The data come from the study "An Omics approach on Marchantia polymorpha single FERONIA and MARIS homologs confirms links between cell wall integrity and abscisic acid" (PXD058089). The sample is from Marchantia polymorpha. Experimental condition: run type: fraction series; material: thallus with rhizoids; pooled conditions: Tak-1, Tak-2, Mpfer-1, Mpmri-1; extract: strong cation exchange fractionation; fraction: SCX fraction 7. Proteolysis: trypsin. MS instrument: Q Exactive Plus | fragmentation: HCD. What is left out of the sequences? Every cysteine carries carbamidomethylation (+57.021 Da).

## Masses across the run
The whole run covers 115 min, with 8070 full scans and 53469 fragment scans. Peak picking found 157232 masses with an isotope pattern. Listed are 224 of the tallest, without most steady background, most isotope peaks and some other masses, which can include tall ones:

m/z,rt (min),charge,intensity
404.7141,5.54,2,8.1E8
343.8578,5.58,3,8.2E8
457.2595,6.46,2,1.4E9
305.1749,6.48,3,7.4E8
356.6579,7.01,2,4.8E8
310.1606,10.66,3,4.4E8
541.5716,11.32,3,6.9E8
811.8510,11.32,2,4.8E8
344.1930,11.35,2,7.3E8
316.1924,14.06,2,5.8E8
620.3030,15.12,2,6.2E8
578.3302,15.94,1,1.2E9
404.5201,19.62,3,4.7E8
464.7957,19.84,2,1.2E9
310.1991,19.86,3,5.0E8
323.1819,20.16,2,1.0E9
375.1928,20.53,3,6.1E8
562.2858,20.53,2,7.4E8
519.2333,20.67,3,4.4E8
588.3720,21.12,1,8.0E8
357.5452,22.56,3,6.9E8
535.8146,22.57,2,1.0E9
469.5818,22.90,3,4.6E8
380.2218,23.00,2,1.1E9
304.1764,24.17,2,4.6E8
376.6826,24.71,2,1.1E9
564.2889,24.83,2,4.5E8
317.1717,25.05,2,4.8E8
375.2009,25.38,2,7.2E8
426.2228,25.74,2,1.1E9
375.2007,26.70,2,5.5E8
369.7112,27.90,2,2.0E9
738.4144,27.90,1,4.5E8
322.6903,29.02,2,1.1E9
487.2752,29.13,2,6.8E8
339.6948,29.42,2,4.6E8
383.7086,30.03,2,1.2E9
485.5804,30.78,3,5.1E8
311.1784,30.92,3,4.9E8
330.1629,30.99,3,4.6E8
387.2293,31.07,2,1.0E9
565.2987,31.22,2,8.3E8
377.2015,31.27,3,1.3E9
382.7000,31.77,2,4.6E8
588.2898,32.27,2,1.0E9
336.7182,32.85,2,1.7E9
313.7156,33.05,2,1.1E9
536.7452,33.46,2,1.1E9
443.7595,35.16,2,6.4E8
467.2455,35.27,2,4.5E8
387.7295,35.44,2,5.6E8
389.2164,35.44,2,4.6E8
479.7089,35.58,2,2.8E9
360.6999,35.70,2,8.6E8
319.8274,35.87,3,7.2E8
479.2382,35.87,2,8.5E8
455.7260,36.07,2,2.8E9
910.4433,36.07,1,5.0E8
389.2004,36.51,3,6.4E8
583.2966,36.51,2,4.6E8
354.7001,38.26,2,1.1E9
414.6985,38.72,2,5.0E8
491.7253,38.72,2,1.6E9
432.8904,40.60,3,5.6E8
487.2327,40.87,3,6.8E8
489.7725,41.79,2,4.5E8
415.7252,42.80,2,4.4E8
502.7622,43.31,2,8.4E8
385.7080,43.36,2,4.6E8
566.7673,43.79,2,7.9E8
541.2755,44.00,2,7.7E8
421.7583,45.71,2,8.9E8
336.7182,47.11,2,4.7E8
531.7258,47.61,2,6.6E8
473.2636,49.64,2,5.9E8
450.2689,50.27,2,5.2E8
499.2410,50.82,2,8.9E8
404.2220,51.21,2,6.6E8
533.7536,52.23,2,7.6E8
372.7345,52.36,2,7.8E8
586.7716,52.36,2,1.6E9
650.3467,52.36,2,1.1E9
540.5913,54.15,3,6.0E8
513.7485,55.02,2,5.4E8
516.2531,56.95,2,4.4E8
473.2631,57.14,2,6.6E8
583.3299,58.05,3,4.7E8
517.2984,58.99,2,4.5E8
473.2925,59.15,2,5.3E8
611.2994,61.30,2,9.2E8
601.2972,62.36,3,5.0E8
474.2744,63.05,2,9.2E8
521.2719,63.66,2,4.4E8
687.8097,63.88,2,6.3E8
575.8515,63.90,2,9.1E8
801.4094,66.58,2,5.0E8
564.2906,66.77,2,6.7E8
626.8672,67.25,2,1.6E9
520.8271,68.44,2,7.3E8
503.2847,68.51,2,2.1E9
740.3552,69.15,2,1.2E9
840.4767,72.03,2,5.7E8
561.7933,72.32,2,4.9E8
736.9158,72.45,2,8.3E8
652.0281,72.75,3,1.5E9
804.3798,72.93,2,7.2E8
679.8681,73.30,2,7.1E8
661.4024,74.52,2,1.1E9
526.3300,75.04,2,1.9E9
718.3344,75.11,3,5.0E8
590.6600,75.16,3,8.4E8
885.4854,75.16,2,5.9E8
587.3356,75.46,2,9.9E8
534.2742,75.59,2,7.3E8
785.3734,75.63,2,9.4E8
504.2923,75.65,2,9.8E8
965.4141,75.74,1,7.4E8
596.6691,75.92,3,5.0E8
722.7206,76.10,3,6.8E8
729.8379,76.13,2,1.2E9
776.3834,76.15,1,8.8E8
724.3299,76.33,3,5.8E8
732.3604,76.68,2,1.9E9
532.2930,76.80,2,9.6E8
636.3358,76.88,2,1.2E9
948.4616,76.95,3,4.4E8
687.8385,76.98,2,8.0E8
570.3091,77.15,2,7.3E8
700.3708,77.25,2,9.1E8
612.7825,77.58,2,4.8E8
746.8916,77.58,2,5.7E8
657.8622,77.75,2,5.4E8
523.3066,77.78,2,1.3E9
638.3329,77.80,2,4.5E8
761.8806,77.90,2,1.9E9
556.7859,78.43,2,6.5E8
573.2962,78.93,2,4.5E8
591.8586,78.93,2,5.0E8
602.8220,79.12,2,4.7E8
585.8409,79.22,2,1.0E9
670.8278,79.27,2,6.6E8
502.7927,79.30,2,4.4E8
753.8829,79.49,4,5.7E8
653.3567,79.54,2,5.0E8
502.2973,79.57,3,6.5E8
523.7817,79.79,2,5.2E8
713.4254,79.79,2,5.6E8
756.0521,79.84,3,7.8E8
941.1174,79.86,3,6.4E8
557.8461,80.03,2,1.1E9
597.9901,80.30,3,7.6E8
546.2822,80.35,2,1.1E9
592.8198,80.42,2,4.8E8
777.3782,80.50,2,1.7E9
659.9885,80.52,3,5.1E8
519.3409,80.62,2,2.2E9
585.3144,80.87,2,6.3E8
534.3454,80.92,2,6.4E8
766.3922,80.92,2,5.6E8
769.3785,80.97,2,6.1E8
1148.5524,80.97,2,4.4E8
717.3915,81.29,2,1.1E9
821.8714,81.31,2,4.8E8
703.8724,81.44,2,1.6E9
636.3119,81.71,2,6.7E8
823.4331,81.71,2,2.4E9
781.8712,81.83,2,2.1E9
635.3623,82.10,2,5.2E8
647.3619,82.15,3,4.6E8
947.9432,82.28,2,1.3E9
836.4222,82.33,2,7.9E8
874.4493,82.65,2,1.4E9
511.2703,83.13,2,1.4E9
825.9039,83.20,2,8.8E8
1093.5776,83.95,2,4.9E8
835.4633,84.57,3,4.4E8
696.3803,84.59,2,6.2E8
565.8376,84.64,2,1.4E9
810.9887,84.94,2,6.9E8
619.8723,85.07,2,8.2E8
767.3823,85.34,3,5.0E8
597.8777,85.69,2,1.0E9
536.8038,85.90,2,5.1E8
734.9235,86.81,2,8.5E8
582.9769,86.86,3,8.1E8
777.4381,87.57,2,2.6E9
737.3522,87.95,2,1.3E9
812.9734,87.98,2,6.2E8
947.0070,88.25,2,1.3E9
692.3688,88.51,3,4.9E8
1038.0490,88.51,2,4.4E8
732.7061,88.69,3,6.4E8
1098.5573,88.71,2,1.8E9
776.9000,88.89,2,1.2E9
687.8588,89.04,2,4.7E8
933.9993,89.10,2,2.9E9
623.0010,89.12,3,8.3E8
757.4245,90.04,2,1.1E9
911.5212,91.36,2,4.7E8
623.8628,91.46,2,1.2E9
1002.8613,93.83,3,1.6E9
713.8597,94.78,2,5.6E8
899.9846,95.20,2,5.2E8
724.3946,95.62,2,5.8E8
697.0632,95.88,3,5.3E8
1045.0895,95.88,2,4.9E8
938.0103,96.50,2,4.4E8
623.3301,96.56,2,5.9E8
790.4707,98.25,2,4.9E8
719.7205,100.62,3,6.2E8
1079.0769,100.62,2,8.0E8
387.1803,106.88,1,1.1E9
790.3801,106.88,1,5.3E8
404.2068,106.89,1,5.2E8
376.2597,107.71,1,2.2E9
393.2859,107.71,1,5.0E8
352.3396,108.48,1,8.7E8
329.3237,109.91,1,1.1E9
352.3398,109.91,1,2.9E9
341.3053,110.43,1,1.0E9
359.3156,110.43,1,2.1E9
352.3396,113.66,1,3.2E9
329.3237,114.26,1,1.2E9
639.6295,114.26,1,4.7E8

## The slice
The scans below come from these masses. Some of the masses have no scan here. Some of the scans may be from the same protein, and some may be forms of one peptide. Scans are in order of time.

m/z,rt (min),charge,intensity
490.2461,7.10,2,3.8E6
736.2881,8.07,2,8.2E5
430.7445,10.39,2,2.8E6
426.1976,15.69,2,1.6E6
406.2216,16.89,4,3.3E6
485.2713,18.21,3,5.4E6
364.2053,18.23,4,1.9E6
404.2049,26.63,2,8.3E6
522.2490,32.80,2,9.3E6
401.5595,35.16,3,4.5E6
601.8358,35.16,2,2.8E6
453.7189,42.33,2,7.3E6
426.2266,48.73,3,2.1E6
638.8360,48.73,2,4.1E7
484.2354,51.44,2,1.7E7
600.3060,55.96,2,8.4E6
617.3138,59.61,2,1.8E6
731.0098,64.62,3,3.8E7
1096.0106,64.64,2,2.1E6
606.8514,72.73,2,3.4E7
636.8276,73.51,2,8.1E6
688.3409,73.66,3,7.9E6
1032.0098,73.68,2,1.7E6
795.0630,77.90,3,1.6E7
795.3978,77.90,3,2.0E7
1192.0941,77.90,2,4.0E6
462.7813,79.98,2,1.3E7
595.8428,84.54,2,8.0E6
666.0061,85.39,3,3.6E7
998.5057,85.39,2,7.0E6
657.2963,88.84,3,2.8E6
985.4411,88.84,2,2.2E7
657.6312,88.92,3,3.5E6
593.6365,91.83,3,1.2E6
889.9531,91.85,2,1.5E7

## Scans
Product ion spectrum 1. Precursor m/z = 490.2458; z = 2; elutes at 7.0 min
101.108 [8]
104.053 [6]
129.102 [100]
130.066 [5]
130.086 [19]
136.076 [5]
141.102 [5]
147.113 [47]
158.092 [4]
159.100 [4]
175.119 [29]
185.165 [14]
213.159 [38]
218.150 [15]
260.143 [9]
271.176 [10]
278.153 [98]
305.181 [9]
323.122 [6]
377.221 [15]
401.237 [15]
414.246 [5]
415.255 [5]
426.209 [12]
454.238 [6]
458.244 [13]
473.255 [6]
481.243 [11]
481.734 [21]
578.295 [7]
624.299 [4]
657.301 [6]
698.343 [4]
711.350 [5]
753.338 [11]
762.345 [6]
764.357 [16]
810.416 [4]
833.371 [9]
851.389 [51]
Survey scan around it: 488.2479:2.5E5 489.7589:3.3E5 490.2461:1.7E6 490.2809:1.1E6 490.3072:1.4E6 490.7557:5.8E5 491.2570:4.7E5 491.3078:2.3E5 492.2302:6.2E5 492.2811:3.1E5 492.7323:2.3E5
Ions assigned: {"147.113": "y1", "218.150": "y2", "305.181": "y3", "578.295": "y5", "764.357": "y7", "851.389": "y8", "762.345": "b7", "833.371": "b8", "129.102": "y1-H2O", "130.086": "y1-NH3", "473.255": "y4-H2O", "657.301": "b6-H2O", "101.108": "a1", "481.243": "p-H2O²⁺", "481.734": "p-NH3²⁺"}
Candidates:
- KSGESWSAK, 99%
From: 60S acidic ribosomal protein P3 (AXG93_2834s1060, A0A176WHU5)

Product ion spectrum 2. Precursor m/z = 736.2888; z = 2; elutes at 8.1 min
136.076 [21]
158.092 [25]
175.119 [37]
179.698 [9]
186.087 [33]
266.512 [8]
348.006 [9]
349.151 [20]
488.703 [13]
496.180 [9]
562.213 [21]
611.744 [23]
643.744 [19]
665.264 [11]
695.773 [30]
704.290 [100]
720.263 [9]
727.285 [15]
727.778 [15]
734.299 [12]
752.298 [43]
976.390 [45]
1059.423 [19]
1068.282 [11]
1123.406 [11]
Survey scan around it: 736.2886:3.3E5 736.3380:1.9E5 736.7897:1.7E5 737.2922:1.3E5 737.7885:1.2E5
Ions assigned: {"175.119": "y1", "665.264": "y5", "752.298": "y6", "976.390": "y8", "488.703": "y8²⁺", "1123.406": "y9", "562.213": "y9²⁺", "643.744": "y10²⁺", "186.087": "b2", "349.151": "b3", "496.180": "b4", "720.263": "b6", "734.299": "y6-H2O", "1059.423": "y9-CH4SO", "611.744": "y10-CH4SO²⁺", "158.092": "a2", "704.290": "p-CH4SO²⁺", "727.285": "p-H2O²⁺", "727.778": "p-NH3²⁺", "136.076": "immonium Y"}
Candidates:
- NAYM(ox)SHSCTNDR, 99%
From: glucan 1,3-beta-glucosidase (MARPO_0075s0023, A0A2R6WM16)

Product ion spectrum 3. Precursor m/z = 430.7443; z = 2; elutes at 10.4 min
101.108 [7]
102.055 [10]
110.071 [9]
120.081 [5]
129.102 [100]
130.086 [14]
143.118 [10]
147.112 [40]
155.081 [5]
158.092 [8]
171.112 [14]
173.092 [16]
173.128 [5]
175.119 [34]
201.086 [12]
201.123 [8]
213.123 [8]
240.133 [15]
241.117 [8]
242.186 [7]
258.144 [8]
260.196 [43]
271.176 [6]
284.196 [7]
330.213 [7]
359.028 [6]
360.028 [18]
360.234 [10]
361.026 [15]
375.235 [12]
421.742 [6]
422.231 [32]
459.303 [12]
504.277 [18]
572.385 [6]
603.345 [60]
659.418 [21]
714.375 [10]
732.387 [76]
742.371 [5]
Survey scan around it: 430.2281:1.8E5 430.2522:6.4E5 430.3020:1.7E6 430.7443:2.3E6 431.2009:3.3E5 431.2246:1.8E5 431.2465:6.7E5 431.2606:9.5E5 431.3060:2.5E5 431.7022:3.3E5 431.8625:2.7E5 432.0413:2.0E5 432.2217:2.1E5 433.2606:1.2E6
Ions assigned: {"175.119": "y1", "375.235": "y3", "504.277": "y4", "603.345": "y5", "732.387": "y6", "258.144": "b2", "158.092": "y1-NH3", "271.176": "y2-NH3", "714.375": "y6-H2O", "240.133": "b2-H2O", "241.117": "b2-NH3", "101.108": "a1", "421.742": "p-H2O²⁺", "422.231": "p-NH3²⁺", "173.128": "int SL-CO", "201.123": "int SL", "102.055": "immonium E"}
Candidates:
- KEVESLR, 99%
From: Uncharacterized protein (AXG93_2852s1330, A0A176WKM4)

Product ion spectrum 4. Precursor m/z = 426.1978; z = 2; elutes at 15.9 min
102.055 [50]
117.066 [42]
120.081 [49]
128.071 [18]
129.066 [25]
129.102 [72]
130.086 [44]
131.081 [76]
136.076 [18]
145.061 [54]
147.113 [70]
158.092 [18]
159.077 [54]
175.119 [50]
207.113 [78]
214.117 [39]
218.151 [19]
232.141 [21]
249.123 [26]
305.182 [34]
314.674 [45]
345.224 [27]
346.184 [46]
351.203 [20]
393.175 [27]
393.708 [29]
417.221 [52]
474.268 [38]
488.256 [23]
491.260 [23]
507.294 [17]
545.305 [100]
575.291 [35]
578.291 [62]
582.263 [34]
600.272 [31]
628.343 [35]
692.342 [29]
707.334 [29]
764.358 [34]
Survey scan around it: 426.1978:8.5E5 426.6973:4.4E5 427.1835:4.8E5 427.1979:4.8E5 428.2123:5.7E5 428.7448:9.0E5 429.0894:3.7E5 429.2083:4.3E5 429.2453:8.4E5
Compared with scan 1, the neutral mass is about 128.10 Da lighter. Recurring here: that scan's y1, y2, y3, y5 and y7.
Ions assigned: {"147.113": "y1", "218.151": "y2", "305.182": "y3", "491.260": "y4", "578.291": "y5", "707.334": "y6", "764.358": "y7", "145.061": "b2", "129.102": "y1-H2O", "130.086": "y1-NH3", "117.066": "a2", "102.055": "immonium E"}
Candidates:
- SGESWSAK, 99%
From: 60S acidic ribosomal protein P3 (AXG93_2834s1060, A0A176WHU5)

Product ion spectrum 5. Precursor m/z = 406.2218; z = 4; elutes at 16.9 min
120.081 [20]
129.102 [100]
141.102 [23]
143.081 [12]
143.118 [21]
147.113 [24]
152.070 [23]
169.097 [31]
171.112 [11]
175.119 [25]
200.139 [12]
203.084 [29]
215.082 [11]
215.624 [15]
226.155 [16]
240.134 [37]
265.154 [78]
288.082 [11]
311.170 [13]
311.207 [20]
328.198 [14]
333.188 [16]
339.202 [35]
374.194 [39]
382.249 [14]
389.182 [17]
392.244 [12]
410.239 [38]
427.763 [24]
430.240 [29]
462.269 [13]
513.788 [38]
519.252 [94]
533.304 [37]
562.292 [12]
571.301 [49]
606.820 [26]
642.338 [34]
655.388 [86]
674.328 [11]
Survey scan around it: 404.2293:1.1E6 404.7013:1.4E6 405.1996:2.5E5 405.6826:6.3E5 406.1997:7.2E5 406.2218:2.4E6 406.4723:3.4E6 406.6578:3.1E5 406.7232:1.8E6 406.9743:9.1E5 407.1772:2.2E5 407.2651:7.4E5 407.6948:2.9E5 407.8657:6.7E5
Ions assigned: {"175.119": "y1", "333.188": "y3", "430.240": "y4", "215.624": "y4²⁺", "655.388": "y6", "328.198": "y6²⁺", "392.244": "y7²⁺", "427.763": "y8²⁺", "513.788": "y10²⁺", "571.301": "y11²⁺", "606.820": "y12²⁺", "642.338": "y13²⁺", "169.097": "b2", "240.134": "b3", "339.202": "b4", "410.239": "b5", "562.292": "y11-H2O²⁺", "141.102": "a2", "311.207": "a4", "143.081": "int AA", "143.118": "int AV-CO", "171.112": "int AV", "200.139": "int AK", "226.155": "int KP", "288.082": "int DGD"}
Candidates:
- PAAVAADGDAKPKPSAR, 99%
From: AMP-activated protein kinase glycogen-binding domain-containing protein (Mp_1g06650, A0AAF6AM98)

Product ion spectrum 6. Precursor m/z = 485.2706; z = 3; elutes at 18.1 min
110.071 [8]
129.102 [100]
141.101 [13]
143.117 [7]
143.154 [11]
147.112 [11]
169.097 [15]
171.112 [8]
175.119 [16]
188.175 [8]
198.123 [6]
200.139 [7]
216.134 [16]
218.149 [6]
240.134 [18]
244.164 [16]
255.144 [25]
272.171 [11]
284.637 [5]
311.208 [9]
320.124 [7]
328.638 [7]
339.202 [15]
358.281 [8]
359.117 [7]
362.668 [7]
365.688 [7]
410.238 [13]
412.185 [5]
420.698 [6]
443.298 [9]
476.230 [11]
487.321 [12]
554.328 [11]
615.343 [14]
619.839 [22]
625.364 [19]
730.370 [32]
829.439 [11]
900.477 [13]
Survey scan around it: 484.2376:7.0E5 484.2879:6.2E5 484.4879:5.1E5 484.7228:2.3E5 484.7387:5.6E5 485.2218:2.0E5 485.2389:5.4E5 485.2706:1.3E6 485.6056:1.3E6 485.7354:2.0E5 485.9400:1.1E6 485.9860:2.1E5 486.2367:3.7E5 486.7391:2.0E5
Ions assigned: {"147.112": "y1", "244.164": "y2", "443.298": "y4", "615.343": "y6", "730.370": "y7", "365.688": "y7²⁺", "829.439": "y8", "900.477": "y9", "619.839": "y13²⁺", "216.134": "b2", "554.328": "b6", "625.364": "b7", "129.102": "y1-H2O", "198.123": "b2-H2O", "240.134": "int PAA", "339.202": "int PAAV", "359.117": "int DGDA", "410.238": "int PAAVA"}
Candidates:
- SKPAAVAVDGDAKPK, 99%
From: AMP-activated protein kinase glycogen-binding domain-containing protein (Mp_1g06650, A0AAF6AM98)

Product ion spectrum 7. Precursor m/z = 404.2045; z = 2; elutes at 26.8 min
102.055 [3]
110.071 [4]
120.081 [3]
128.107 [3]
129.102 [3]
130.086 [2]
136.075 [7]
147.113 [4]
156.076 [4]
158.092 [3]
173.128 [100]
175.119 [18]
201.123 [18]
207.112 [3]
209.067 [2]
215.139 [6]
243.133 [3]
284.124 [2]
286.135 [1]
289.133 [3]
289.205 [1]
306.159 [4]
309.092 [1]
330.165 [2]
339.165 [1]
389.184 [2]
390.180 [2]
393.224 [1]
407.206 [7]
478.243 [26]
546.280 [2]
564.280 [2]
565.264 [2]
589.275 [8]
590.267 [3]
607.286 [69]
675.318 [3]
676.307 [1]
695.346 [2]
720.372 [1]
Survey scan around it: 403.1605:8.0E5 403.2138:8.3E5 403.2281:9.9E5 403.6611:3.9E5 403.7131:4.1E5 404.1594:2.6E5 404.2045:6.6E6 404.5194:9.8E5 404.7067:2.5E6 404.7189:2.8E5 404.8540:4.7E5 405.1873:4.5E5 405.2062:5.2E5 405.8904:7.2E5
Ions assigned: {"175.119": "y1", "306.159": "y2", "407.206": "y3", "478.243": "y4", "607.286": "y5", "720.372": "y6", "201.123": "b2", "330.165": "b3", "158.092": "y1-NH3", "289.133": "y2-NH3", "390.180": "y3-NH3", "589.275": "y5-H2O", "173.128": "a2", "215.139": "int LE-CO", "243.133": "int LE", "102.055": "immonium E"}
Candidates:
- SLEATMR, 99%
From: AMP-activated protein kinase glycogen-binding domain-containing protein (Mp_1g06650, A0AAF6AM98)

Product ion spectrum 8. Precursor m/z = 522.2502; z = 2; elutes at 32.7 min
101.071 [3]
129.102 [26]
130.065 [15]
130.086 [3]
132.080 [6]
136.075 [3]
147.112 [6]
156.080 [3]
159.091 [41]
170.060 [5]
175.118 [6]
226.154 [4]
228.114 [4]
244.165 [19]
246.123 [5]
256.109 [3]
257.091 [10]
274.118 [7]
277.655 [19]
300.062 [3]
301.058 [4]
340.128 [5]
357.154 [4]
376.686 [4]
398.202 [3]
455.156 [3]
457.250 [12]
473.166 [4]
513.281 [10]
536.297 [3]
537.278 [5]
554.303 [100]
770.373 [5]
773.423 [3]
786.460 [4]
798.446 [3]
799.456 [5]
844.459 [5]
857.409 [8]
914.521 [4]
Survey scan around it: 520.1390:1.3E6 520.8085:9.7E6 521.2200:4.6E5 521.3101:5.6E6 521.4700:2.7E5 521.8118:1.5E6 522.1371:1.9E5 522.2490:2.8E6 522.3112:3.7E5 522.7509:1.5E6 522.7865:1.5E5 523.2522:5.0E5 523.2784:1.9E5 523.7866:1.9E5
Ions assigned: {"175.118": "y1", "457.250": "y4", "554.303": "y5", "277.655": "y5²⁺", "770.373": "y7", "857.409": "y8", "274.118": "b2", "537.278": "y5-NH3", "376.686": "y7-H2O²⁺", "256.109": "b2-H2O", "357.154": "b3-H2O", "246.123": "a2", "159.091": "immonium W"}
Candidates:
- WSTDPPANR, 99%
From: glucan 1,3-beta-glucosidase (MARPO_0075s0023, A0A2R6WM16)

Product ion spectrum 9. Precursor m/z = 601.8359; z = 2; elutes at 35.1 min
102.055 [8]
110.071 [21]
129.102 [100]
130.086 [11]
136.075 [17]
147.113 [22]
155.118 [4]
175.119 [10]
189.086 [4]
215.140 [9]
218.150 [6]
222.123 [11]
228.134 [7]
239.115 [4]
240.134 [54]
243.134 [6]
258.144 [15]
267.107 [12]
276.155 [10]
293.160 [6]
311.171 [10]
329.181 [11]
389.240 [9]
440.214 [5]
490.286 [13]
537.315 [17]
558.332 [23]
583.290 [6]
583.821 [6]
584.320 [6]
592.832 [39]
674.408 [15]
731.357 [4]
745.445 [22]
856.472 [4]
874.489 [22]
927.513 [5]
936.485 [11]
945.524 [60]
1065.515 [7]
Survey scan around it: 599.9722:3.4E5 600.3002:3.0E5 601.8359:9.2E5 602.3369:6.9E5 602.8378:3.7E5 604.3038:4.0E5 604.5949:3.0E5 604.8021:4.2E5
Ions assigned: {"147.113": "y1", "276.155": "y2", "389.240": "y3", "490.286": "y4", "674.408": "y6", "745.445": "y7", "874.489": "y8", "945.524": "y9", "537.315": "y10²⁺", "258.144": "b2", "329.181": "b3", "927.513": "b9", "129.102": "y1-H2O", "130.086": "y1-NH3", "856.472": "y8-H2O", "240.134": "b2-H2O", "311.171": "b3-H2O", "440.214": "b4-H2O", "102.055": "a1", "592.832": "p-H2O²⁺", "215.140": "int LT", "243.134": "int LE"}
Candidates:
- EKAEAALTLEK, 99%
From: Uncharacterized protein (AXG93_903s1120, A0A176W0U5)

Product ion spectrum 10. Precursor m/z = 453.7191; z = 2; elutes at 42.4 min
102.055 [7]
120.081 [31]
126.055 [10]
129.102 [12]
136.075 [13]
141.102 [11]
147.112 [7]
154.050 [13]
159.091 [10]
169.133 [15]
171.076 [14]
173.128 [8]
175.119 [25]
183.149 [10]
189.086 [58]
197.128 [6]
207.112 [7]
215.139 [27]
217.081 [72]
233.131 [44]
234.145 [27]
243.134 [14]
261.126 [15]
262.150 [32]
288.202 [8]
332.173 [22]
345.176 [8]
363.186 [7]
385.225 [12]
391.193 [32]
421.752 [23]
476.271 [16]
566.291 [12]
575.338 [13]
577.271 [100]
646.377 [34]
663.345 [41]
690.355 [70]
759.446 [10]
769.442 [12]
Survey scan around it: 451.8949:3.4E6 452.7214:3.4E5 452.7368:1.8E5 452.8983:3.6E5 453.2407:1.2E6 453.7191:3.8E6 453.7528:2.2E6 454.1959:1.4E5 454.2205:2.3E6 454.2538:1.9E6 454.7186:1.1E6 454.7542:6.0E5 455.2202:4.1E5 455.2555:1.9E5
Ions assigned: {"175.119": "y1", "262.150": "y2", "391.193": "y3", "577.271": "y4", "690.355": "y5", "217.081": "b2", "189.086": "a2", "215.139": "int EI-CO", "243.134": "int EI", "102.055": "immonium E", "159.091": "immonium W"}
Candidates:
- SEIWESR, 99%
From: Uncharacterized protein (AXG93_903s1120, A0A176W0U5)

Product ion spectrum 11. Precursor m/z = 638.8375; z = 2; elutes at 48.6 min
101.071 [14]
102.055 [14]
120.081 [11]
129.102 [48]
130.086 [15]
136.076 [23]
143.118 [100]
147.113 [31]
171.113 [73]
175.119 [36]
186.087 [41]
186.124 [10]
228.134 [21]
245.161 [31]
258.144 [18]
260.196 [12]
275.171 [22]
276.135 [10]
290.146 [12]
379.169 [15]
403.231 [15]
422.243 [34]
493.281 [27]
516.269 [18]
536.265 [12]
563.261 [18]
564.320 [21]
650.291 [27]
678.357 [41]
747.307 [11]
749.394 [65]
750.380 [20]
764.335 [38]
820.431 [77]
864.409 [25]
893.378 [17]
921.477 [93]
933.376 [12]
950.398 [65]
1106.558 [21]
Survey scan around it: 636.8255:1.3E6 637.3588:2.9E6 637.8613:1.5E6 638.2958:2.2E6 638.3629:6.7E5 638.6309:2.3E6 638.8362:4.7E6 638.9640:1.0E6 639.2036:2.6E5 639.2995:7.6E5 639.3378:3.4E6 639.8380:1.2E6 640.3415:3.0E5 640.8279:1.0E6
Ions assigned: {"147.113": "y1", "275.171": "y2", "422.243": "y3", "493.281": "y4", "678.357": "y6", "749.394": "y7", "820.431": "y8", "921.477": "y9", "1106.558": "y11", "171.113": "b2", "228.134": "b3", "129.102": "y1-H2O", "130.086": "y1-NH3", "258.144": "y2-NH3", "516.269": "y10-H2O²⁺", "143.118": "a2", "186.087": "int GQ", "276.135": "int FQ", "101.071": "immonium Q", "120.081": "immonium F"}
Candidates:
- GLGQTAANAAFQK, 99%
From: glucan 1,3-beta-glucosidase (MARPO_0075s0023, A0A2R6WM16)

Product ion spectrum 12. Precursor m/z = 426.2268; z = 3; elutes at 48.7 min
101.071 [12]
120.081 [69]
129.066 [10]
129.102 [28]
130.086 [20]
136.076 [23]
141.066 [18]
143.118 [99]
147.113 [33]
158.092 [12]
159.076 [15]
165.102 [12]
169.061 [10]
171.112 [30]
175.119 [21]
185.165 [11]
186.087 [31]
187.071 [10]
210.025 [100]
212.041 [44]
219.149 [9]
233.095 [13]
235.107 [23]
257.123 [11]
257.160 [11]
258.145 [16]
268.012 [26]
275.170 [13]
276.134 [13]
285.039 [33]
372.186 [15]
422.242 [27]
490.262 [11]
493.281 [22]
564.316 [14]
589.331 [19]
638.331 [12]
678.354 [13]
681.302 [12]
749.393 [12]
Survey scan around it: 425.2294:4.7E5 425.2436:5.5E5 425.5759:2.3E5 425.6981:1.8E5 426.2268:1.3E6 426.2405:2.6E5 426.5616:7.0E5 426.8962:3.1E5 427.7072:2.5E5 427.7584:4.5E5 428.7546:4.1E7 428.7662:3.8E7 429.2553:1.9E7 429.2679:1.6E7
Same neutral mass as scan 11, at another charge and at about the same time. Shared peaks include that scan's b2, y1, y2, y3, y4, y6 and y7.
Ions assigned: {"147.113": "y1", "275.170": "y2", "422.242": "y3", "493.281": "y4", "564.316": "y5", "678.354": "y6", "749.393": "y7", "171.112": "b2", "129.102": "y1-H2O", "130.086": "y1-NH3", "257.160": "y2-H2O", "258.145": "y2-NH3", "143.118": "a2", "257.123": "int AAN", "372.186": "int QTAA", "101.071": "immonium Q", "120.081": "immonium F"}
Candidates:
- GLGQTAANAAFQK, 99%
From: glucan 1,3-beta-glucosidase (MARPO_0075s0023, A0A2R6WM16)

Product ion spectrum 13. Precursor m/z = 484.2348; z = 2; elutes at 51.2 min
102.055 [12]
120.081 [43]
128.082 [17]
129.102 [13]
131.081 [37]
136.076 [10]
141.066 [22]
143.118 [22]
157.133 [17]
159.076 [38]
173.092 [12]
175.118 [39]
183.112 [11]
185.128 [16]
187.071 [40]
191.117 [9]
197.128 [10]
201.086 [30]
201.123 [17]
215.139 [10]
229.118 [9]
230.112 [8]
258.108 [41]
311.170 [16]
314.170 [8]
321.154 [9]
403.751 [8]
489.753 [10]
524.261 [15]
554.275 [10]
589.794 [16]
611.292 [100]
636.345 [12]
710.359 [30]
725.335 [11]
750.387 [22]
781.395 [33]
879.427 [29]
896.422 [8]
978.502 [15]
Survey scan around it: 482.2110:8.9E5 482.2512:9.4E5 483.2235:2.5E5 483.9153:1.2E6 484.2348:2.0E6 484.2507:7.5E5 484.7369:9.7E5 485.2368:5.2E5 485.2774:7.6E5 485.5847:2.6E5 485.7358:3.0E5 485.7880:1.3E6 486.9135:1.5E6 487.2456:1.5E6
Ions assigned: {"175.118": "y1", "524.261": "y3", "611.292": "y4", "710.359": "y5", "781.395": "y6", "896.422": "y7", "187.071": "b2", "258.108": "b3", "321.154": "y2-NH3", "159.076": "a2", "230.112": "a3", "136.076": "immonium Y"}
Candidates:
- ADAVSWYR, 99%
From: glucan 1,3-beta-glucosidase (MARPO_0075s0023, A0A2R6WM16)

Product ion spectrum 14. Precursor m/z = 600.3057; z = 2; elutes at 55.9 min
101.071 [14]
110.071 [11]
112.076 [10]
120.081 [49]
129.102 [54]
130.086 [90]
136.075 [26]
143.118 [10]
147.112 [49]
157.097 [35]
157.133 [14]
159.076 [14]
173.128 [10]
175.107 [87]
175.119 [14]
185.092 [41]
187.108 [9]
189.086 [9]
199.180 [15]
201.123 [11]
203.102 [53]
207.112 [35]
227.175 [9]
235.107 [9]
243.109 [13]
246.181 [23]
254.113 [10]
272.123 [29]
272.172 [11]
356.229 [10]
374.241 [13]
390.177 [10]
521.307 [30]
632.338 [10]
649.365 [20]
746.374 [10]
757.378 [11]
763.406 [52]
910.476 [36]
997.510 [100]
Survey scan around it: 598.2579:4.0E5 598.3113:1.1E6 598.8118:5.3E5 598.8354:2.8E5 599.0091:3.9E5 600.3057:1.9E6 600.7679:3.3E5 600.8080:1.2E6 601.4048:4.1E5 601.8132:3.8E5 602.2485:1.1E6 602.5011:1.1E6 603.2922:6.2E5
Ions assigned: {"147.112": "y1", "246.181": "y2", "374.241": "y3", "521.307": "y4", "649.365": "y5", "763.406": "y6", "910.476": "y7", "997.510": "y8", "203.102": "b2", "129.102": "y1-H2O", "130.086": "y1-NH3", "356.229": "y3-H2O", "632.338": "y5-NH3", "746.374": "y6-NH3", "185.092": "b2-H2O", "272.123": "b3-H2O", "175.107": "a2", "189.086": "int TS", "207.112": "int SF-CO", "235.107": "int SF", "243.109": "int NQ", "390.177": "int FNQ", "101.071": "immonium Q", "120.081": "immonium F"}
Candidates:
- TTSFNQFQVK, 99%
From: Uncharacterized protein (AXG93_2852s1330, A0A176WKM4)

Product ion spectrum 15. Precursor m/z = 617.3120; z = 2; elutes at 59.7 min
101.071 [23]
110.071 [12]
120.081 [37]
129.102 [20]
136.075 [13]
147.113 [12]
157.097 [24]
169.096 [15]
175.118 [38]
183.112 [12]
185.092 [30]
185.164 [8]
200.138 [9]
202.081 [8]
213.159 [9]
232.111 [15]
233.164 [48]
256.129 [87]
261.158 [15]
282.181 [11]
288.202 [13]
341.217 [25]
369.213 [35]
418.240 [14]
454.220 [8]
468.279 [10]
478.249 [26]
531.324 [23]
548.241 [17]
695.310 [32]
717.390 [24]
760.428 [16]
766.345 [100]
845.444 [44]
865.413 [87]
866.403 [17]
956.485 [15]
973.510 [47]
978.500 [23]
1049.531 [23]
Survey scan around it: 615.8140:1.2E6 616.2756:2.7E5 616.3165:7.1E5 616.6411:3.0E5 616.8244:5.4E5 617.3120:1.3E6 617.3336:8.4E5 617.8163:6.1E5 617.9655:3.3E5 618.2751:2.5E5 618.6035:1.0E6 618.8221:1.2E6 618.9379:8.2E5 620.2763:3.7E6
Ions assigned: {"175.118": "y1", "548.241": "y5", "695.310": "y6", "766.345": "y7", "865.413": "y8", "978.500": "y9", "1049.531": "y10", "185.092": "b2", "256.129": "b3", "369.213": "b4", "468.279": "b5", "157.097": "a2", "341.217": "a4", "169.096": "int PA", "185.164": "int LV-CO", "202.081": "int SN", "213.159": "int LV", "282.181": "int PAL", "120.081": "immonium F"}
Candidates:
- SPALVAFSNGDR, 99%
From: Uncharacterized protein (AXG93_2852s1330, A0A176WKM4)
Further peaks fit a co-eluting peptide: FIQGAGELGSVR/2 at m/z 617.33, with b2 261.158, y4 418.240, y5 531.324, y7 717.390, y9 845.444

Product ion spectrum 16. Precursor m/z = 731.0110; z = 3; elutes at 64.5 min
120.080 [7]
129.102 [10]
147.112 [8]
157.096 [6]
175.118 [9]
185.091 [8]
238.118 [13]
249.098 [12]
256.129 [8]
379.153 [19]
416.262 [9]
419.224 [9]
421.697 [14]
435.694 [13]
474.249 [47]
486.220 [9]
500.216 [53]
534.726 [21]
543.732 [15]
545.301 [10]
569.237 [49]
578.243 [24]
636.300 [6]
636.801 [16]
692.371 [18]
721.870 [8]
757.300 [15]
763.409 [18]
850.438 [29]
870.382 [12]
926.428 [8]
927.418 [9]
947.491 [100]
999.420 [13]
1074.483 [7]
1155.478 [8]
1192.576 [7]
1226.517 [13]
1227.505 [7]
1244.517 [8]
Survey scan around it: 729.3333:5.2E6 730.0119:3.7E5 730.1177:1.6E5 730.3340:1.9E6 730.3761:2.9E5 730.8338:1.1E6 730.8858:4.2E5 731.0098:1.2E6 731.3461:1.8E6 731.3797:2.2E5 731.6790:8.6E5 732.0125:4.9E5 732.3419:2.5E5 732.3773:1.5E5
Ions assigned: {"175.118": "y1", "416.262": "y3", "545.301": "y4", "692.371": "y5", "763.409": "y6", "850.438": "y7", "947.491": "y8", "474.249": "y8²⁺", "249.098": "b2", "757.300": "b7", "379.153": "b7²⁺", "870.382": "b8", "435.694": "b8²⁺", "999.420": "b9", "500.216": "b9²⁺", "543.732": "b10²⁺", "1244.517": "b12", "534.726": "b10-H2O²⁺", "1155.478": "b11-H2O", "578.243": "b11-H2O²⁺", "1226.517": "b12-H2O", "1227.505": "b12-NH3", "157.096": "int PS-CO", "185.091": "int PS", "238.118": "int SAP-H2O", "256.129": "int SAP", "120.080": "immonium F"}
Candidates:
- (pyro)-QHAGEHNLESSAPSAFELQR, 99%
From: 60S acidic ribosomal protein P3 (AXG93_2834s1060, A0A176WHU5)

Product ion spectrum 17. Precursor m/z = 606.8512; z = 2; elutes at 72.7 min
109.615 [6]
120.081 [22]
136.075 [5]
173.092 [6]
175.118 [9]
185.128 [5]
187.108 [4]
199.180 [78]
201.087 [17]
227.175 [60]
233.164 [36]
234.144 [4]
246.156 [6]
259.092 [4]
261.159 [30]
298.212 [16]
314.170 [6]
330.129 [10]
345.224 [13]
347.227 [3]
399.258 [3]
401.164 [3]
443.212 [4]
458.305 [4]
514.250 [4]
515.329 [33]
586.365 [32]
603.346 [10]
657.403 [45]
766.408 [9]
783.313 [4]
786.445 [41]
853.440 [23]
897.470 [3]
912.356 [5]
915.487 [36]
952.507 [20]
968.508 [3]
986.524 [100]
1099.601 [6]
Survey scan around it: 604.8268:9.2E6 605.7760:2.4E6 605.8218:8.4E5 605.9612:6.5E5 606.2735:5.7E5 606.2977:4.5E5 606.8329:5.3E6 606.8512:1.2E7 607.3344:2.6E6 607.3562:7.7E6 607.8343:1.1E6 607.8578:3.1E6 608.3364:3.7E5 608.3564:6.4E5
Ions assigned: {"175.118": "y1", "246.156": "y2", "345.224": "y3", "458.305": "y4", "515.329": "y5", "586.365": "y6", "657.403": "y7", "786.445": "y8", "915.487": "y9", "986.524": "y10", "1099.601": "y11", "227.175": "b2", "298.212": "b3", "897.470": "y9-H2O", "968.508": "y10-H2O", "199.180": "a2", "173.092": "int AE-CO", "185.128": "int LA", "201.087": "int AE", "259.092": "int EE", "314.170": "int LAE", "330.129": "int AEE", "401.164": "int AEEA", "443.212": "int LAEE"}
Candidates:
- LLAEEAAGIVAR, 99%
From: Uncharacterized protein (AXG93_2852s1330, A0A176WKM4)
Further peaks fit a co-eluting peptide: FLVSYGGAALSK/2 at m/z 606.83, with y2 234.144, b2 261.159, y3 347.227, y7 603.346, y8 766.408, y9 853.440, y10 952.507

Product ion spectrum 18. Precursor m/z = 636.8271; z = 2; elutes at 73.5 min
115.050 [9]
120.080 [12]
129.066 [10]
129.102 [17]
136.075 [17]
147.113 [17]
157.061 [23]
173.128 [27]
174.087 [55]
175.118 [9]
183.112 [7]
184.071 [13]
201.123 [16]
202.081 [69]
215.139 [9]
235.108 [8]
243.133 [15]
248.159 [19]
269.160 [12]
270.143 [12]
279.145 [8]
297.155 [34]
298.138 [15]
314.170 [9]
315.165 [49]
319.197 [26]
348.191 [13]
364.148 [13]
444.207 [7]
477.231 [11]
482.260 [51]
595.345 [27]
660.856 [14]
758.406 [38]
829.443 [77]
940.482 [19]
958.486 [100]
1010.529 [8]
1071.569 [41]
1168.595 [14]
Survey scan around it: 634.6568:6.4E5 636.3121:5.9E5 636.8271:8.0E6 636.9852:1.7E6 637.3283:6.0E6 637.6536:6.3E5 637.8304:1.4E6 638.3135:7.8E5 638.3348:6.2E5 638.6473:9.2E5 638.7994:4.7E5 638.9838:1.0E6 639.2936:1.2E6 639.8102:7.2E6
Ions assigned: {"147.113": "y1", "248.159": "y2", "319.197": "y3", "482.260": "y4", "595.345": "y5", "758.406": "y6", "829.443": "y7", "958.486": "y8", "1071.569": "y9", "202.081": "b2", "315.165": "b3", "444.207": "b4", "129.102": "y1-H2O", "940.482": "y8-H2O", "184.071": "b2-H2O", "297.155": "b3-H2O", "298.138": "b3-NH3", "174.087": "a2", "173.128": "int SL-CO", "183.112": "int SL-H2O", "201.123": "int SL", "215.139": "int LE-CO", "235.108": "int AY", "243.133": "int LE", "314.170": "int LEA", "348.191": "int AYI", "364.148": "int EAY", "477.231": "int LEAY", "136.075": "immonium Y"}
Candidates:
- NSLEAYIYATK, 99%
From: Uncharacterized protein (AXG93_2852s1330, A0A176WKM4)

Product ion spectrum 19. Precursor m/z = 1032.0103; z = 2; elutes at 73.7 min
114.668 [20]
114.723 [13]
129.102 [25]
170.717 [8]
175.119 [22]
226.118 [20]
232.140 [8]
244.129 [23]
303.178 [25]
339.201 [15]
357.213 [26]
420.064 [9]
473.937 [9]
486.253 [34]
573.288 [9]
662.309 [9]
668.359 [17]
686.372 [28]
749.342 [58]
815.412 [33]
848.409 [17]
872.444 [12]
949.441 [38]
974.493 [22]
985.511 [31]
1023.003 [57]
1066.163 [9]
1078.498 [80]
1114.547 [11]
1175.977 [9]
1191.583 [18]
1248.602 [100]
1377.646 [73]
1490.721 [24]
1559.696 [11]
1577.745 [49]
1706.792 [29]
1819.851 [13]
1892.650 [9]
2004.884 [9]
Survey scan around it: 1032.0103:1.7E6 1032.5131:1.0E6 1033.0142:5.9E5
Ions assigned: {"175.119": "y1", "303.178": "y2", "662.309": "y5", "749.342": "y6", "848.409": "y7", "949.441": "y8", "1078.498": "y9", "1191.583": "y10", "1248.602": "y11", "1377.646": "y12", "1490.721": "y13", "1577.745": "y14", "1706.792": "y15", "974.493": "y17²⁺", "244.129": "b2", "357.213": "b3", "486.253": "b4", "573.288": "b5", "686.372": "b6", "815.412": "b7", "872.444": "b8", "985.511": "b9", "1114.547": "b10", "226.118": "b2-H2O", "339.201": "b3-H2O", "668.359": "b6-H2O", "1023.003": "p-H2O²⁺"}
Candidates:
- DKLESLEGIETVSTEEQR, 99%
From: Uncharacterized protein (AXG93_2852s1330, A0A176WKM4)

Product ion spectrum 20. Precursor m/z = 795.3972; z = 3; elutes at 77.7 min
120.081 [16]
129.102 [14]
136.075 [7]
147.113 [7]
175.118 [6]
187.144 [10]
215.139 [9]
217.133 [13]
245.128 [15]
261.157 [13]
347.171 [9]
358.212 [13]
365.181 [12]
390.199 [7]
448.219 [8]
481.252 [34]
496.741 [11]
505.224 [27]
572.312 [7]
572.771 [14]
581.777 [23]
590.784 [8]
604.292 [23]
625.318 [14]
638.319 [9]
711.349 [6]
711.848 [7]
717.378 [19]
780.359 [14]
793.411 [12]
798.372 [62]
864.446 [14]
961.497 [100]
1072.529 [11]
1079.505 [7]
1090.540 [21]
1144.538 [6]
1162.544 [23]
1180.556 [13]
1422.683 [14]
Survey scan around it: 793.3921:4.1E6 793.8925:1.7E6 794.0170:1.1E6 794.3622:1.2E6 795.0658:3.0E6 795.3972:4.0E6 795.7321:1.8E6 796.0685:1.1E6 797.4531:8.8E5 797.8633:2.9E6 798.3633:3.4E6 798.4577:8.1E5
Ions assigned: {"147.113": "y1", "261.157": "y2", "390.199": "y3", "505.224": "y4", "604.292": "y5", "717.378": "y6", "864.446": "y7", "961.497": "y8", "481.252": "y8²⁺", "1090.540": "y9", "793.411": "y14²⁺", "798.372": "b9", "448.219": "b10²⁺", "496.741": "b11²⁺", "1079.505": "b12", "1180.556": "b13", "590.784": "b13²⁺", "1422.683": "b15", "711.848": "b15²⁺", "129.102": "y1-H2O", "1072.529": "y9-H2O", "347.171": "b8-H2O²⁺", "780.359": "b9-H2O", "1162.544": "b13-H2O", "581.777": "b13-H2O²⁺", "638.319": "b14-H2O²⁺", "187.144": "int LT-CO", "215.139": "int LT", "217.133": "int PF-CO", "245.128": "int PF", "358.212": "int PFL", "625.318": "int PPSTIE", "120.081": "immonium F"}
Candidates:
- GASLTSHGSPPSTIEPFLVDENK with an M+1 precursor, 99%
From: AMP-activated protein kinase glycogen-binding domain-containing protein (Mp_1g06650, A0AAF6AM98)

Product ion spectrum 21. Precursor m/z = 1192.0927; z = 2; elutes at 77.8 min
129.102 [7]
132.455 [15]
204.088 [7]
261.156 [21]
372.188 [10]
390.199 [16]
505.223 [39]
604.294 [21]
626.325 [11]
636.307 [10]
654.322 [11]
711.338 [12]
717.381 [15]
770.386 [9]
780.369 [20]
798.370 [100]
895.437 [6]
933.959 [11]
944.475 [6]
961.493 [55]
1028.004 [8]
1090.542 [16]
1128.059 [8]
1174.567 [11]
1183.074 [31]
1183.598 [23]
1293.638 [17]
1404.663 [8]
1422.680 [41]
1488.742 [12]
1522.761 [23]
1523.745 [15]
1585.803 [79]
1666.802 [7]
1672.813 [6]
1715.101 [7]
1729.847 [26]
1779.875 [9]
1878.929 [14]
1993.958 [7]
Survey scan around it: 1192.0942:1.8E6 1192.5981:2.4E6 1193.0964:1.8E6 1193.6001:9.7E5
Ions assigned: {"261.156": "y2", "390.199": "y3", "505.223": "y4", "604.294": "y5", "717.381": "y6", "961.493": "y8", "1090.542": "y9", "1488.742": "y13", "1585.803": "y14", "1672.813": "y15", "1729.847": "y16", "933.959": "y17²⁺", "1028.004": "y19²⁺", "1128.059": "y21²⁺", "654.322": "b7", "711.338": "b8", "798.370": "b9", "895.437": "b10", "1293.638": "b14", "1422.680": "b15", "1666.802": "b17", "1779.875": "b18", "1878.929": "b19", "1993.958": "b20", "129.102": "y1-H2O", "372.188": "y3-H2O", "944.475": "y8-NH3", "636.307": "b7-H2O", "780.369": "b9-H2O", "1404.663": "b15-H2O", "626.325": "a7", "1183.074": "p-H2O²⁺", "1183.598": "p-NH3²⁺"}
Candidates:
- GASLTSHGSPPSTIEPFLVDENK, 99%
From: AMP-activated protein kinase glycogen-binding domain-containing protein (Mp_1g06650, A0AAF6AM98)

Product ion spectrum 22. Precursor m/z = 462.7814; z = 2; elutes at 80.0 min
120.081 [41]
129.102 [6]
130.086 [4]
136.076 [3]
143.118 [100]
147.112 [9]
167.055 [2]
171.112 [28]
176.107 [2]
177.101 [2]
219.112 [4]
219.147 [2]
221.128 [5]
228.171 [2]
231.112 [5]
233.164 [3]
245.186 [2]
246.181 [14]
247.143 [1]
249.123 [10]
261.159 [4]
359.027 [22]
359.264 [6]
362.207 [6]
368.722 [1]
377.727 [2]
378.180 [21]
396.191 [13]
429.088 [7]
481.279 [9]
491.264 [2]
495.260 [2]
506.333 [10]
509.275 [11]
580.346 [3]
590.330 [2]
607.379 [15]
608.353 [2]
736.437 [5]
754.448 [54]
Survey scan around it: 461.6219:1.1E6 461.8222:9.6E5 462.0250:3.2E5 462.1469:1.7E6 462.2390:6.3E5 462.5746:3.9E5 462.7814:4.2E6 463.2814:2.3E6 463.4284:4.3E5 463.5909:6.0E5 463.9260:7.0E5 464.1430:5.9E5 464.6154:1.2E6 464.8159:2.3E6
Ions assigned: {"147.112": "y1", "246.181": "y2", "359.264": "y3", "506.333": "y4", "607.379": "y5", "754.448": "y6", "377.727": "y6²⁺", "171.112": "b2", "129.102": "y1-H2O", "130.086": "y1-NH3", "228.171": "y2-H2O", "736.437": "y6-H2O", "368.722": "y6-H2O²⁺", "143.118": "a2", "219.147": "int VF-CO", "221.128": "int FT-CO", "231.112": "int FT-H2O", "233.164": "int FI-CO", "247.143": "int VF", "249.123": "int FT", "261.159": "int FI", "362.207": "int TFI", "378.180": "int FTF-H2O", "396.191": "int FTF", "495.260": "int VFTF", "509.275": "int FTFI", "120.081": "immonium F"}
Candidates:
- AVFTFIVK, 99%
From: 60S acidic ribosomal protein P3 (AXG93_2834s1060, A0A176WHU5)

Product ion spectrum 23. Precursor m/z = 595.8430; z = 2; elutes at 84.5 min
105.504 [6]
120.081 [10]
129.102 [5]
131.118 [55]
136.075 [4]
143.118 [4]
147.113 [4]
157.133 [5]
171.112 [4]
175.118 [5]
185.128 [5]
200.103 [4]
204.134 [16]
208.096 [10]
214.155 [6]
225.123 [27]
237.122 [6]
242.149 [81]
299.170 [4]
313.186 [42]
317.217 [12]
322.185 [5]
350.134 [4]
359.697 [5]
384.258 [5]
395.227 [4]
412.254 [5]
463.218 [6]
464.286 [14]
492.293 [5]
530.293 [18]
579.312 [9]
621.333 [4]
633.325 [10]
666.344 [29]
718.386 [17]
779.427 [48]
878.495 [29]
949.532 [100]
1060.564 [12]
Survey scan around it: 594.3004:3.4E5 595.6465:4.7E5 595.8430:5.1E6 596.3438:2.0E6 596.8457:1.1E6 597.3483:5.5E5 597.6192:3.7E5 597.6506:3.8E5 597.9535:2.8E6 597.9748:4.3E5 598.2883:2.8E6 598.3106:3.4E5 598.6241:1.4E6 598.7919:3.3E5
Ions assigned: {"147.113": "y1", "204.134": "y2", "317.217": "y3", "464.286": "y4", "579.312": "y5", "666.344": "y6", "779.427": "y7", "878.495": "y8", "949.532": "y9", "242.149": "b2", "313.186": "b3", "412.254": "b4", "129.102": "y1-H2O", "1060.564": "y10-NH3", "530.293": "y10-H2O²⁺", "225.123": "b2-NH3", "395.227": "b4-NH3", "214.155": "a2", "384.258": "a4", "143.118": "int AV-CO", "171.112": "int AV", "200.103": "int QA", "299.170": "int QAV", "350.134": "int SDF", "463.218": "int LSDF", "120.081": "immonium F"}
Candidates:
- LQAVLSDFLGK, 99%
From: Uncharacterized protein (AXG93_2852s1330, A0A176WKM4)

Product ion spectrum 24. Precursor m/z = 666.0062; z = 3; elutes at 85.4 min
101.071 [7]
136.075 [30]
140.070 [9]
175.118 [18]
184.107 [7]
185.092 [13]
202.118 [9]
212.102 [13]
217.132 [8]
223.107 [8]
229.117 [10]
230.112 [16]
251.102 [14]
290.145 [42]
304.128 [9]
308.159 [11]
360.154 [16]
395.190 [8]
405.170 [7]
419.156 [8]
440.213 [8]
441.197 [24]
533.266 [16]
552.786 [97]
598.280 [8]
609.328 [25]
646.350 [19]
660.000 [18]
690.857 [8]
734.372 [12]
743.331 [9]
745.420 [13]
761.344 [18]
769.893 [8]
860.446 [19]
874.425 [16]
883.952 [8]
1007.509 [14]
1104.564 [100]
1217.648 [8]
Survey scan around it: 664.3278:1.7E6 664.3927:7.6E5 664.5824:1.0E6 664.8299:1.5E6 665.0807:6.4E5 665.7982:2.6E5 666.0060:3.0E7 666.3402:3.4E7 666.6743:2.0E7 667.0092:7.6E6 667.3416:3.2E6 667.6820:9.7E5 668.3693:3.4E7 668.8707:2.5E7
Ions assigned: {"175.118": "y1", "290.145": "y2", "405.170": "y3", "533.266": "y4", "646.350": "y5", "745.420": "y6", "860.446": "y7", "1007.509": "y8", "1104.564": "y9", "552.786": "y9²⁺", "1217.648": "y10", "609.328": "y10²⁺", "690.857": "y11²⁺", "734.372": "y12²⁺", "769.893": "y13²⁺", "883.952": "y15²⁺", "230.112": "b2", "212.102": "b2-H2O", "440.213": "b4-H2O", "441.197": "b4-NH3", "598.280": "b6-H2O", "761.344": "b7-H2O", "874.425": "b8-H2O", "101.071": "a1", "202.118": "a2", "660.000": "p-H2O³⁺", "223.107": "int SY-CO", "229.117": "int LD", "251.102": "int SY", "360.154": "int PFD", "136.075": "immonium Y"}
Candidates:
- QTLDASYLPFDVIKDDR, 99%
From: Uncharacterized protein (AXG93_2852s1330, A0A176WKM4)

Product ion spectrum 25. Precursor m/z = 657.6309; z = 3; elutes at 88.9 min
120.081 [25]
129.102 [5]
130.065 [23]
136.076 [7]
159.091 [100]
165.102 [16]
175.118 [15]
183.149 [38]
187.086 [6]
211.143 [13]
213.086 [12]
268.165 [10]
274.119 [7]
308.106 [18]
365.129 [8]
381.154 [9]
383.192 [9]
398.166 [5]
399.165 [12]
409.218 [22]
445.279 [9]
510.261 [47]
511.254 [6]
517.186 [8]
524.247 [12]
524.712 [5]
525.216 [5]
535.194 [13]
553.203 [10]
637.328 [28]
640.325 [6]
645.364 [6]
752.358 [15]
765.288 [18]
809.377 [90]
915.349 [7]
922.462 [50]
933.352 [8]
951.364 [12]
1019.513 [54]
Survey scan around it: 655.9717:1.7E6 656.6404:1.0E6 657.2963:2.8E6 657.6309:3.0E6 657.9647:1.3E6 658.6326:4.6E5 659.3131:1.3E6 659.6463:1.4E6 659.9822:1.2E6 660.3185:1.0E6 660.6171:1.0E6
Ions assigned: {"175.118": "y1", "409.218": "y3", "524.247": "y4", "637.328": "y5", "752.358": "y6", "809.377": "y7", "922.462": "y8", "1019.513": "y9", "510.261": "y9²⁺", "308.106": "b2", "365.129": "b3", "553.203": "b5", "765.288": "b7", "951.364": "b8", "535.194": "b5-H2O", "933.352": "b8-H2O", "183.149": "int PL-CO", "211.143": "int PL", "213.086": "int PD", "268.165": "int PLG", "383.192": "int PLGD", "399.165": "int PDW", "120.081": "immonium F", "136.076": "immonium Y", "159.091": "immonium W"}
Candidates:
- FCGSTPDWPLGDLDAYR with an M+1 precursor, 99%
From: Uncharacterized protein (Mp_3g13440, A0AAF6B0E9)

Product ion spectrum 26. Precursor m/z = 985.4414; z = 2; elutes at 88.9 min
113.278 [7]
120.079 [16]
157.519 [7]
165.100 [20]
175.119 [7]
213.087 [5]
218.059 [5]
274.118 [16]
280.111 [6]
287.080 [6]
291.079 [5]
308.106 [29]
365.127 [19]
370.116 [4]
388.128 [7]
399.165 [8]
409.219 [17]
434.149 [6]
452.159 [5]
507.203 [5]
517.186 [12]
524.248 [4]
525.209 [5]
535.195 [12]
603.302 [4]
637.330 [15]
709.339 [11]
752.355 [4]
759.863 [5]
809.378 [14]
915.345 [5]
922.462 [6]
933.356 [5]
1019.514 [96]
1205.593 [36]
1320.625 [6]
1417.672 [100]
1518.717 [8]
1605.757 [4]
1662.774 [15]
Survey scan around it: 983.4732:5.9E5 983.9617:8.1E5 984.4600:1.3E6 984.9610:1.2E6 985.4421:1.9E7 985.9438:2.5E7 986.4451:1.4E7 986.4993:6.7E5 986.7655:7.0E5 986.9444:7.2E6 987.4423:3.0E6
Ions assigned: {"175.119": "y1", "409.219": "y3", "524.248": "y4", "637.330": "y5", "752.355": "y6", "809.378": "y7", "922.462": "y8", "1019.514": "y9", "1205.593": "y10", "603.302": "y10²⁺", "1320.625": "y11", "1417.672": "y12", "709.339": "y12²⁺", "1518.717": "y13", "759.863": "y13²⁺", "1605.757": "y14", "1662.774": "y15", "308.106": "b2", "365.127": "b3", "452.159": "b4", "434.149": "b4-H2O", "535.195": "b5-H2O", "933.356": "b8-H2O", "280.111": "a2", "213.087": "int PD", "218.059": "int CG", "399.165": "int PDW", "120.079": "immonium F"}
Candidates:
- FCGSTPDWPLGDLDAYR, 99%
From: Uncharacterized protein (Mp_3g13440, A0AAF6B0E9)

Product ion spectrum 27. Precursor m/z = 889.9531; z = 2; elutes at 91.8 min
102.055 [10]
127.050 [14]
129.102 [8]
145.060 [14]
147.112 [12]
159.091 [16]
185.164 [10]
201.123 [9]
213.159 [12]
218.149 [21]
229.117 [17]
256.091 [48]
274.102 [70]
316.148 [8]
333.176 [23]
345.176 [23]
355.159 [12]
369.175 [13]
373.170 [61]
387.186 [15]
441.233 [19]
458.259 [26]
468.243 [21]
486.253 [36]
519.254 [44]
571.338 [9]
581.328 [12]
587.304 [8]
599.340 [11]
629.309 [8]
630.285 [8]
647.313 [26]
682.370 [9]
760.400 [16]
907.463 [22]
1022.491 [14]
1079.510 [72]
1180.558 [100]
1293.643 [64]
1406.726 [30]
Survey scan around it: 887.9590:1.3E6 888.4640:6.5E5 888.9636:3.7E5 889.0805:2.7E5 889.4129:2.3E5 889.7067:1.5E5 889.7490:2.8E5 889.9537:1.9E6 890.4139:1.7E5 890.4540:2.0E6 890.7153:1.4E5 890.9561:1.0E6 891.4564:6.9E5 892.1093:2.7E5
Ions assigned: {"147.112": "y1", "218.149": "y2", "333.176": "y3", "519.254": "y4", "647.313": "y5", "760.400": "y6", "907.463": "y7", "1022.491": "y8", "1079.510": "y9", "1180.558": "y10", "1293.643": "y11", "1406.726": "y12", "145.060": "b2", "274.102": "b3", "373.170": "b4", "486.253": "b5", "599.340": "b6", "129.102": "y1-H2O", "201.123": "y2-NH3", "316.148": "y3-NH3", "630.285": "y5-NH3", "127.050": "b2-H2O", "256.091": "b3-H2O", "355.159": "b4-H2O", "468.243": "b5-H2O", "581.328": "b6-H2O", "682.370": "b7-H2O", "345.176": "a4", "458.259": "a5", "185.164": "int VL-CO", "213.159": "int VL", "229.117": "int EV", "387.186": "int LTGD", "102.055": "immonium E", "159.091": "immonium W"}
Candidates:
- GSEVLLTGDFLQWDAK, 99%
From: AMP-activated protein kinase glycogen-binding domain-containing protein (Mp_1g06650, A0AAF6AM98)

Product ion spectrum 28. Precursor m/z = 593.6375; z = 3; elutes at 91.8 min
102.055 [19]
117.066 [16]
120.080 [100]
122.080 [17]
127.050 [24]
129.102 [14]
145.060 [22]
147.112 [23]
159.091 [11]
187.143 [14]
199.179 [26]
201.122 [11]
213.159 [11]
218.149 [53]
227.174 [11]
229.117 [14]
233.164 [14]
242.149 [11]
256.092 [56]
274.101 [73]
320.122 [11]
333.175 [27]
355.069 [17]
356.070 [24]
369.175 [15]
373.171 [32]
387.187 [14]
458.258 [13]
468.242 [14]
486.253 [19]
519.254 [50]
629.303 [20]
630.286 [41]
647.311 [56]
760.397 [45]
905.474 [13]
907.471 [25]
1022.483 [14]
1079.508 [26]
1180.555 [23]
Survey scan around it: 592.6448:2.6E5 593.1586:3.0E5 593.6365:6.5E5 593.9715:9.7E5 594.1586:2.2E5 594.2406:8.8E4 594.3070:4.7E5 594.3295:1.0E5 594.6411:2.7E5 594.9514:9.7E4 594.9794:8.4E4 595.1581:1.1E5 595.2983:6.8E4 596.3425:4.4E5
The same neutral mass as scan 27, in a different charge state and at about the same time. Recurring here: scan 27's y3, y4, y5, y6, y7, y8, y9 and y10.
Ions assigned: {"147.112": "y1", "218.149": "y2", "333.175": "y3", "519.254": "y4", "647.311": "y5", "760.397": "y6", "907.471": "y7", "1022.483": "y8", "1079.508": "y9", "1180.555": "y10", "145.060": "b2", "274.101": "b3", "373.171": "b4", "486.253": "b5", "129.102": "y1-H2O", "201.122": "y2-NH3", "629.303": "y5-H2O", "630.286": "y5-NH3", "127.050": "b2-H2O", "256.092": "b3-H2O", "468.242": "b5-H2O", "117.066": "a2", "458.258": "a5", "199.179": "int LL-CO", "213.159": "int VL", "227.174": "int LL", "229.117": "int EV", "242.149": "int LQ", "320.122": "int GDF", "387.187": "int LTGD", "102.055": "immonium E", "120.080": "immonium F", "159.091": "immonium W"}
Candidates:
- GSEVLLTGDFLQWDAK, 99%
From: AMP-activated protein kinase glycogen-binding domain-containing protein (Mp_1g06650, A0AAF6AM98)

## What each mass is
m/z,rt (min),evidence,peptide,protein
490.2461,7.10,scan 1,KSGESWSAK,60S acidic ribosomal protein P3 (A0A176WHU5)
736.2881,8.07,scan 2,NAYM(ox)SHSCTNDR,"glucan 1,3-beta-glucosidase (A0A2R6WM16)"
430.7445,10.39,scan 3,KEVESLR,Uncharacterized protein (A0A176WKM4)
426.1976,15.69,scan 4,SGESWSAK,60S acidic ribosomal protein P3 (A0A176WHU5)
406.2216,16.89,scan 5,PAAVAADGDAKPKPSAR,AMP-activated protein kinase glycogen-binding domain-containing protein (A0AAF6AM98)
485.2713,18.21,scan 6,SKPAAVAVDGDAKPK,AMP-activated protein kinase glycogen-binding domain-containing protein (A0AAF6AM98)
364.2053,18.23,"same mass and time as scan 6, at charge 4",SKPAAVAVDGDAKPK,AMP-activated protein kinase glycogen-binding domain-containing protein (A0AAF6AM98)
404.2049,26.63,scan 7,SLEATMR,AMP-activated protein kinase glycogen-binding domain-containing protein (A0AAF6AM98)
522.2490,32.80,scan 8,WSTDPPANR,"glucan 1,3-beta-glucosidase (A0A2R6WM16)"
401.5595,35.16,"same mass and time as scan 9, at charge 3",EKAEAALTLEK,Uncharacterized protein (A0A176W0U5)
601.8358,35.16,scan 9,EKAEAALTLEK,Uncharacterized protein (A0A176W0U5)
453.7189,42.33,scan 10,SEIWESR,Uncharacterized protein (A0A176W0U5)
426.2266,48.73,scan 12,GLGQTAANAAFQK,"glucan 1,3-beta-glucosidase (A0A2R6WM16)"
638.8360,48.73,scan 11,GLGQTAANAAFQK,"glucan 1,3-beta-glucosidase (A0A2R6WM16)"
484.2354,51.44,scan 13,ADAVSWYR,"glucan 1,3-beta-glucosidase (A0A2R6WM16)"
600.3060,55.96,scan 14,TTSFNQFQVK,Uncharacterized protein (A0A176WKM4)
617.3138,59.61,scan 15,SPALVAFSNGDR,Uncharacterized protein (A0A176WKM4)
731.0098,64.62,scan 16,(pyro)-QHAGEHNLESSAPSAFELQR,60S acidic ribosomal protein P3 (A0A176WHU5)
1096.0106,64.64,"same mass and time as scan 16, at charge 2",(pyro)-QHAGEHNLESSAPSAFELQR,60S acidic ribosomal protein P3 (A0A176WHU5)
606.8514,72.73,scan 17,LLAEEAAGIVAR,Uncharacterized protein (A0A176WKM4)
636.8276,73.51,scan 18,NSLEAYIYATK,Uncharacterized protein (A0A176WKM4)
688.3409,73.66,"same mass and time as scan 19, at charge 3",DKLESLEGIETVSTEEQR,Uncharacterized protein (A0A176WKM4)
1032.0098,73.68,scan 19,DKLESLEGIETVSTEEQR,Uncharacterized protein (A0A176WKM4)
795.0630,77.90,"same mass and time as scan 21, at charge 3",GASLTSHGSPPSTIEPFLVDENK,AMP-activated protein kinase glycogen-binding domain-containing protein (A0AAF6AM98)
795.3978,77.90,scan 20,GASLTSHGSPPSTIEPFLVDENK with an M+1 precursor,AMP-activated protein kinase glycogen-binding domain-containing protein (A0AAF6AM98)
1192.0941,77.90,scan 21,GASLTSHGSPPSTIEPFLVDENK,AMP-activated protein kinase glycogen-binding domain-containing protein (A0AAF6AM98)
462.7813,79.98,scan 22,AVFTFIVK,60S acidic ribosomal protein P3 (A0A176WHU5)
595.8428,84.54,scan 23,LQAVLSDFLGK,Uncharacterized protein (A0A176WKM4)
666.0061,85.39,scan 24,QTLDASYLPFDVIKDDR,Uncharacterized protein (A0A176WKM4)
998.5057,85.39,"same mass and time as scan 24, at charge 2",QTLDASYLPFDVIKDDR,Uncharacterized protein (A0A176WKM4)
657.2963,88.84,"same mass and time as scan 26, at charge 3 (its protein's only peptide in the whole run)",FCGSTPDWPLGDLDAYR,Uncharacterized protein (A0AAF6B0E9) (rests on one peptide)
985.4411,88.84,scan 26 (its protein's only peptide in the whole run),FCGSTPDWPLGDLDAYR,Uncharacterized protein (A0AAF6B0E9) (rests on one peptide)
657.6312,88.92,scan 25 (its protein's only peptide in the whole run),FCGSTPDWPLGDLDAYR with an M+1 precursor,Uncharacterized protein (A0AAF6B0E9) (rests on one peptide)
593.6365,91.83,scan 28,GSEVLLTGDFLQWDAK,AMP-activated protein kinase glycogen-binding domain-containing protein (A0AAF6AM98)
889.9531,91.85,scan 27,GSEVLLTGDFLQWDAK,AMP-activated protein kinase glycogen-binding domain-containing protein (A0AAF6AM98)

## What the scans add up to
- Scans 1, 4, 16 and 22: 4 peptides of 60S acidic ribosomal protein P3 (AXG93_2834s1060, A0A176WHU5). These scans cover residues 2-38 of its 123 residues.
- Scans 2, 8, 11, 12 and 13: 4 peptides of glucan 1,3-beta-glucosidase (MARPO_0075s0023, A0A2R6WM16). These scans cover residues 50-62, 264-284 and 312-319 of its 380 residues.
- Scans 3, 14, 15, 17, 18, 19, 23 and 24: 8 peptides of Uncharacterized protein (AXG93_2852s1330, A0A176WKM4). These scans cover residues 70-93, 115-131, 255-264, 392-402, 692-720 and 808-814 of its 917 residues.
- Scans 5, 6, 7, 20, 21, 27 and 28: 5 peptides of AMP-activated protein kinase glycogen-binding domain-containing protein (Mp_1g06650, A0AAF6AM98). These scans cover residues 95-110, 204-235, 245-251 and 307-329 of its 352 residues.
- Scans 9 and 10: 2 peptides of Uncharacterized protein (AXG93_903s1120, A0A176W0U5). These scans cover residues 156-166 and 169-175 of its 284 residues.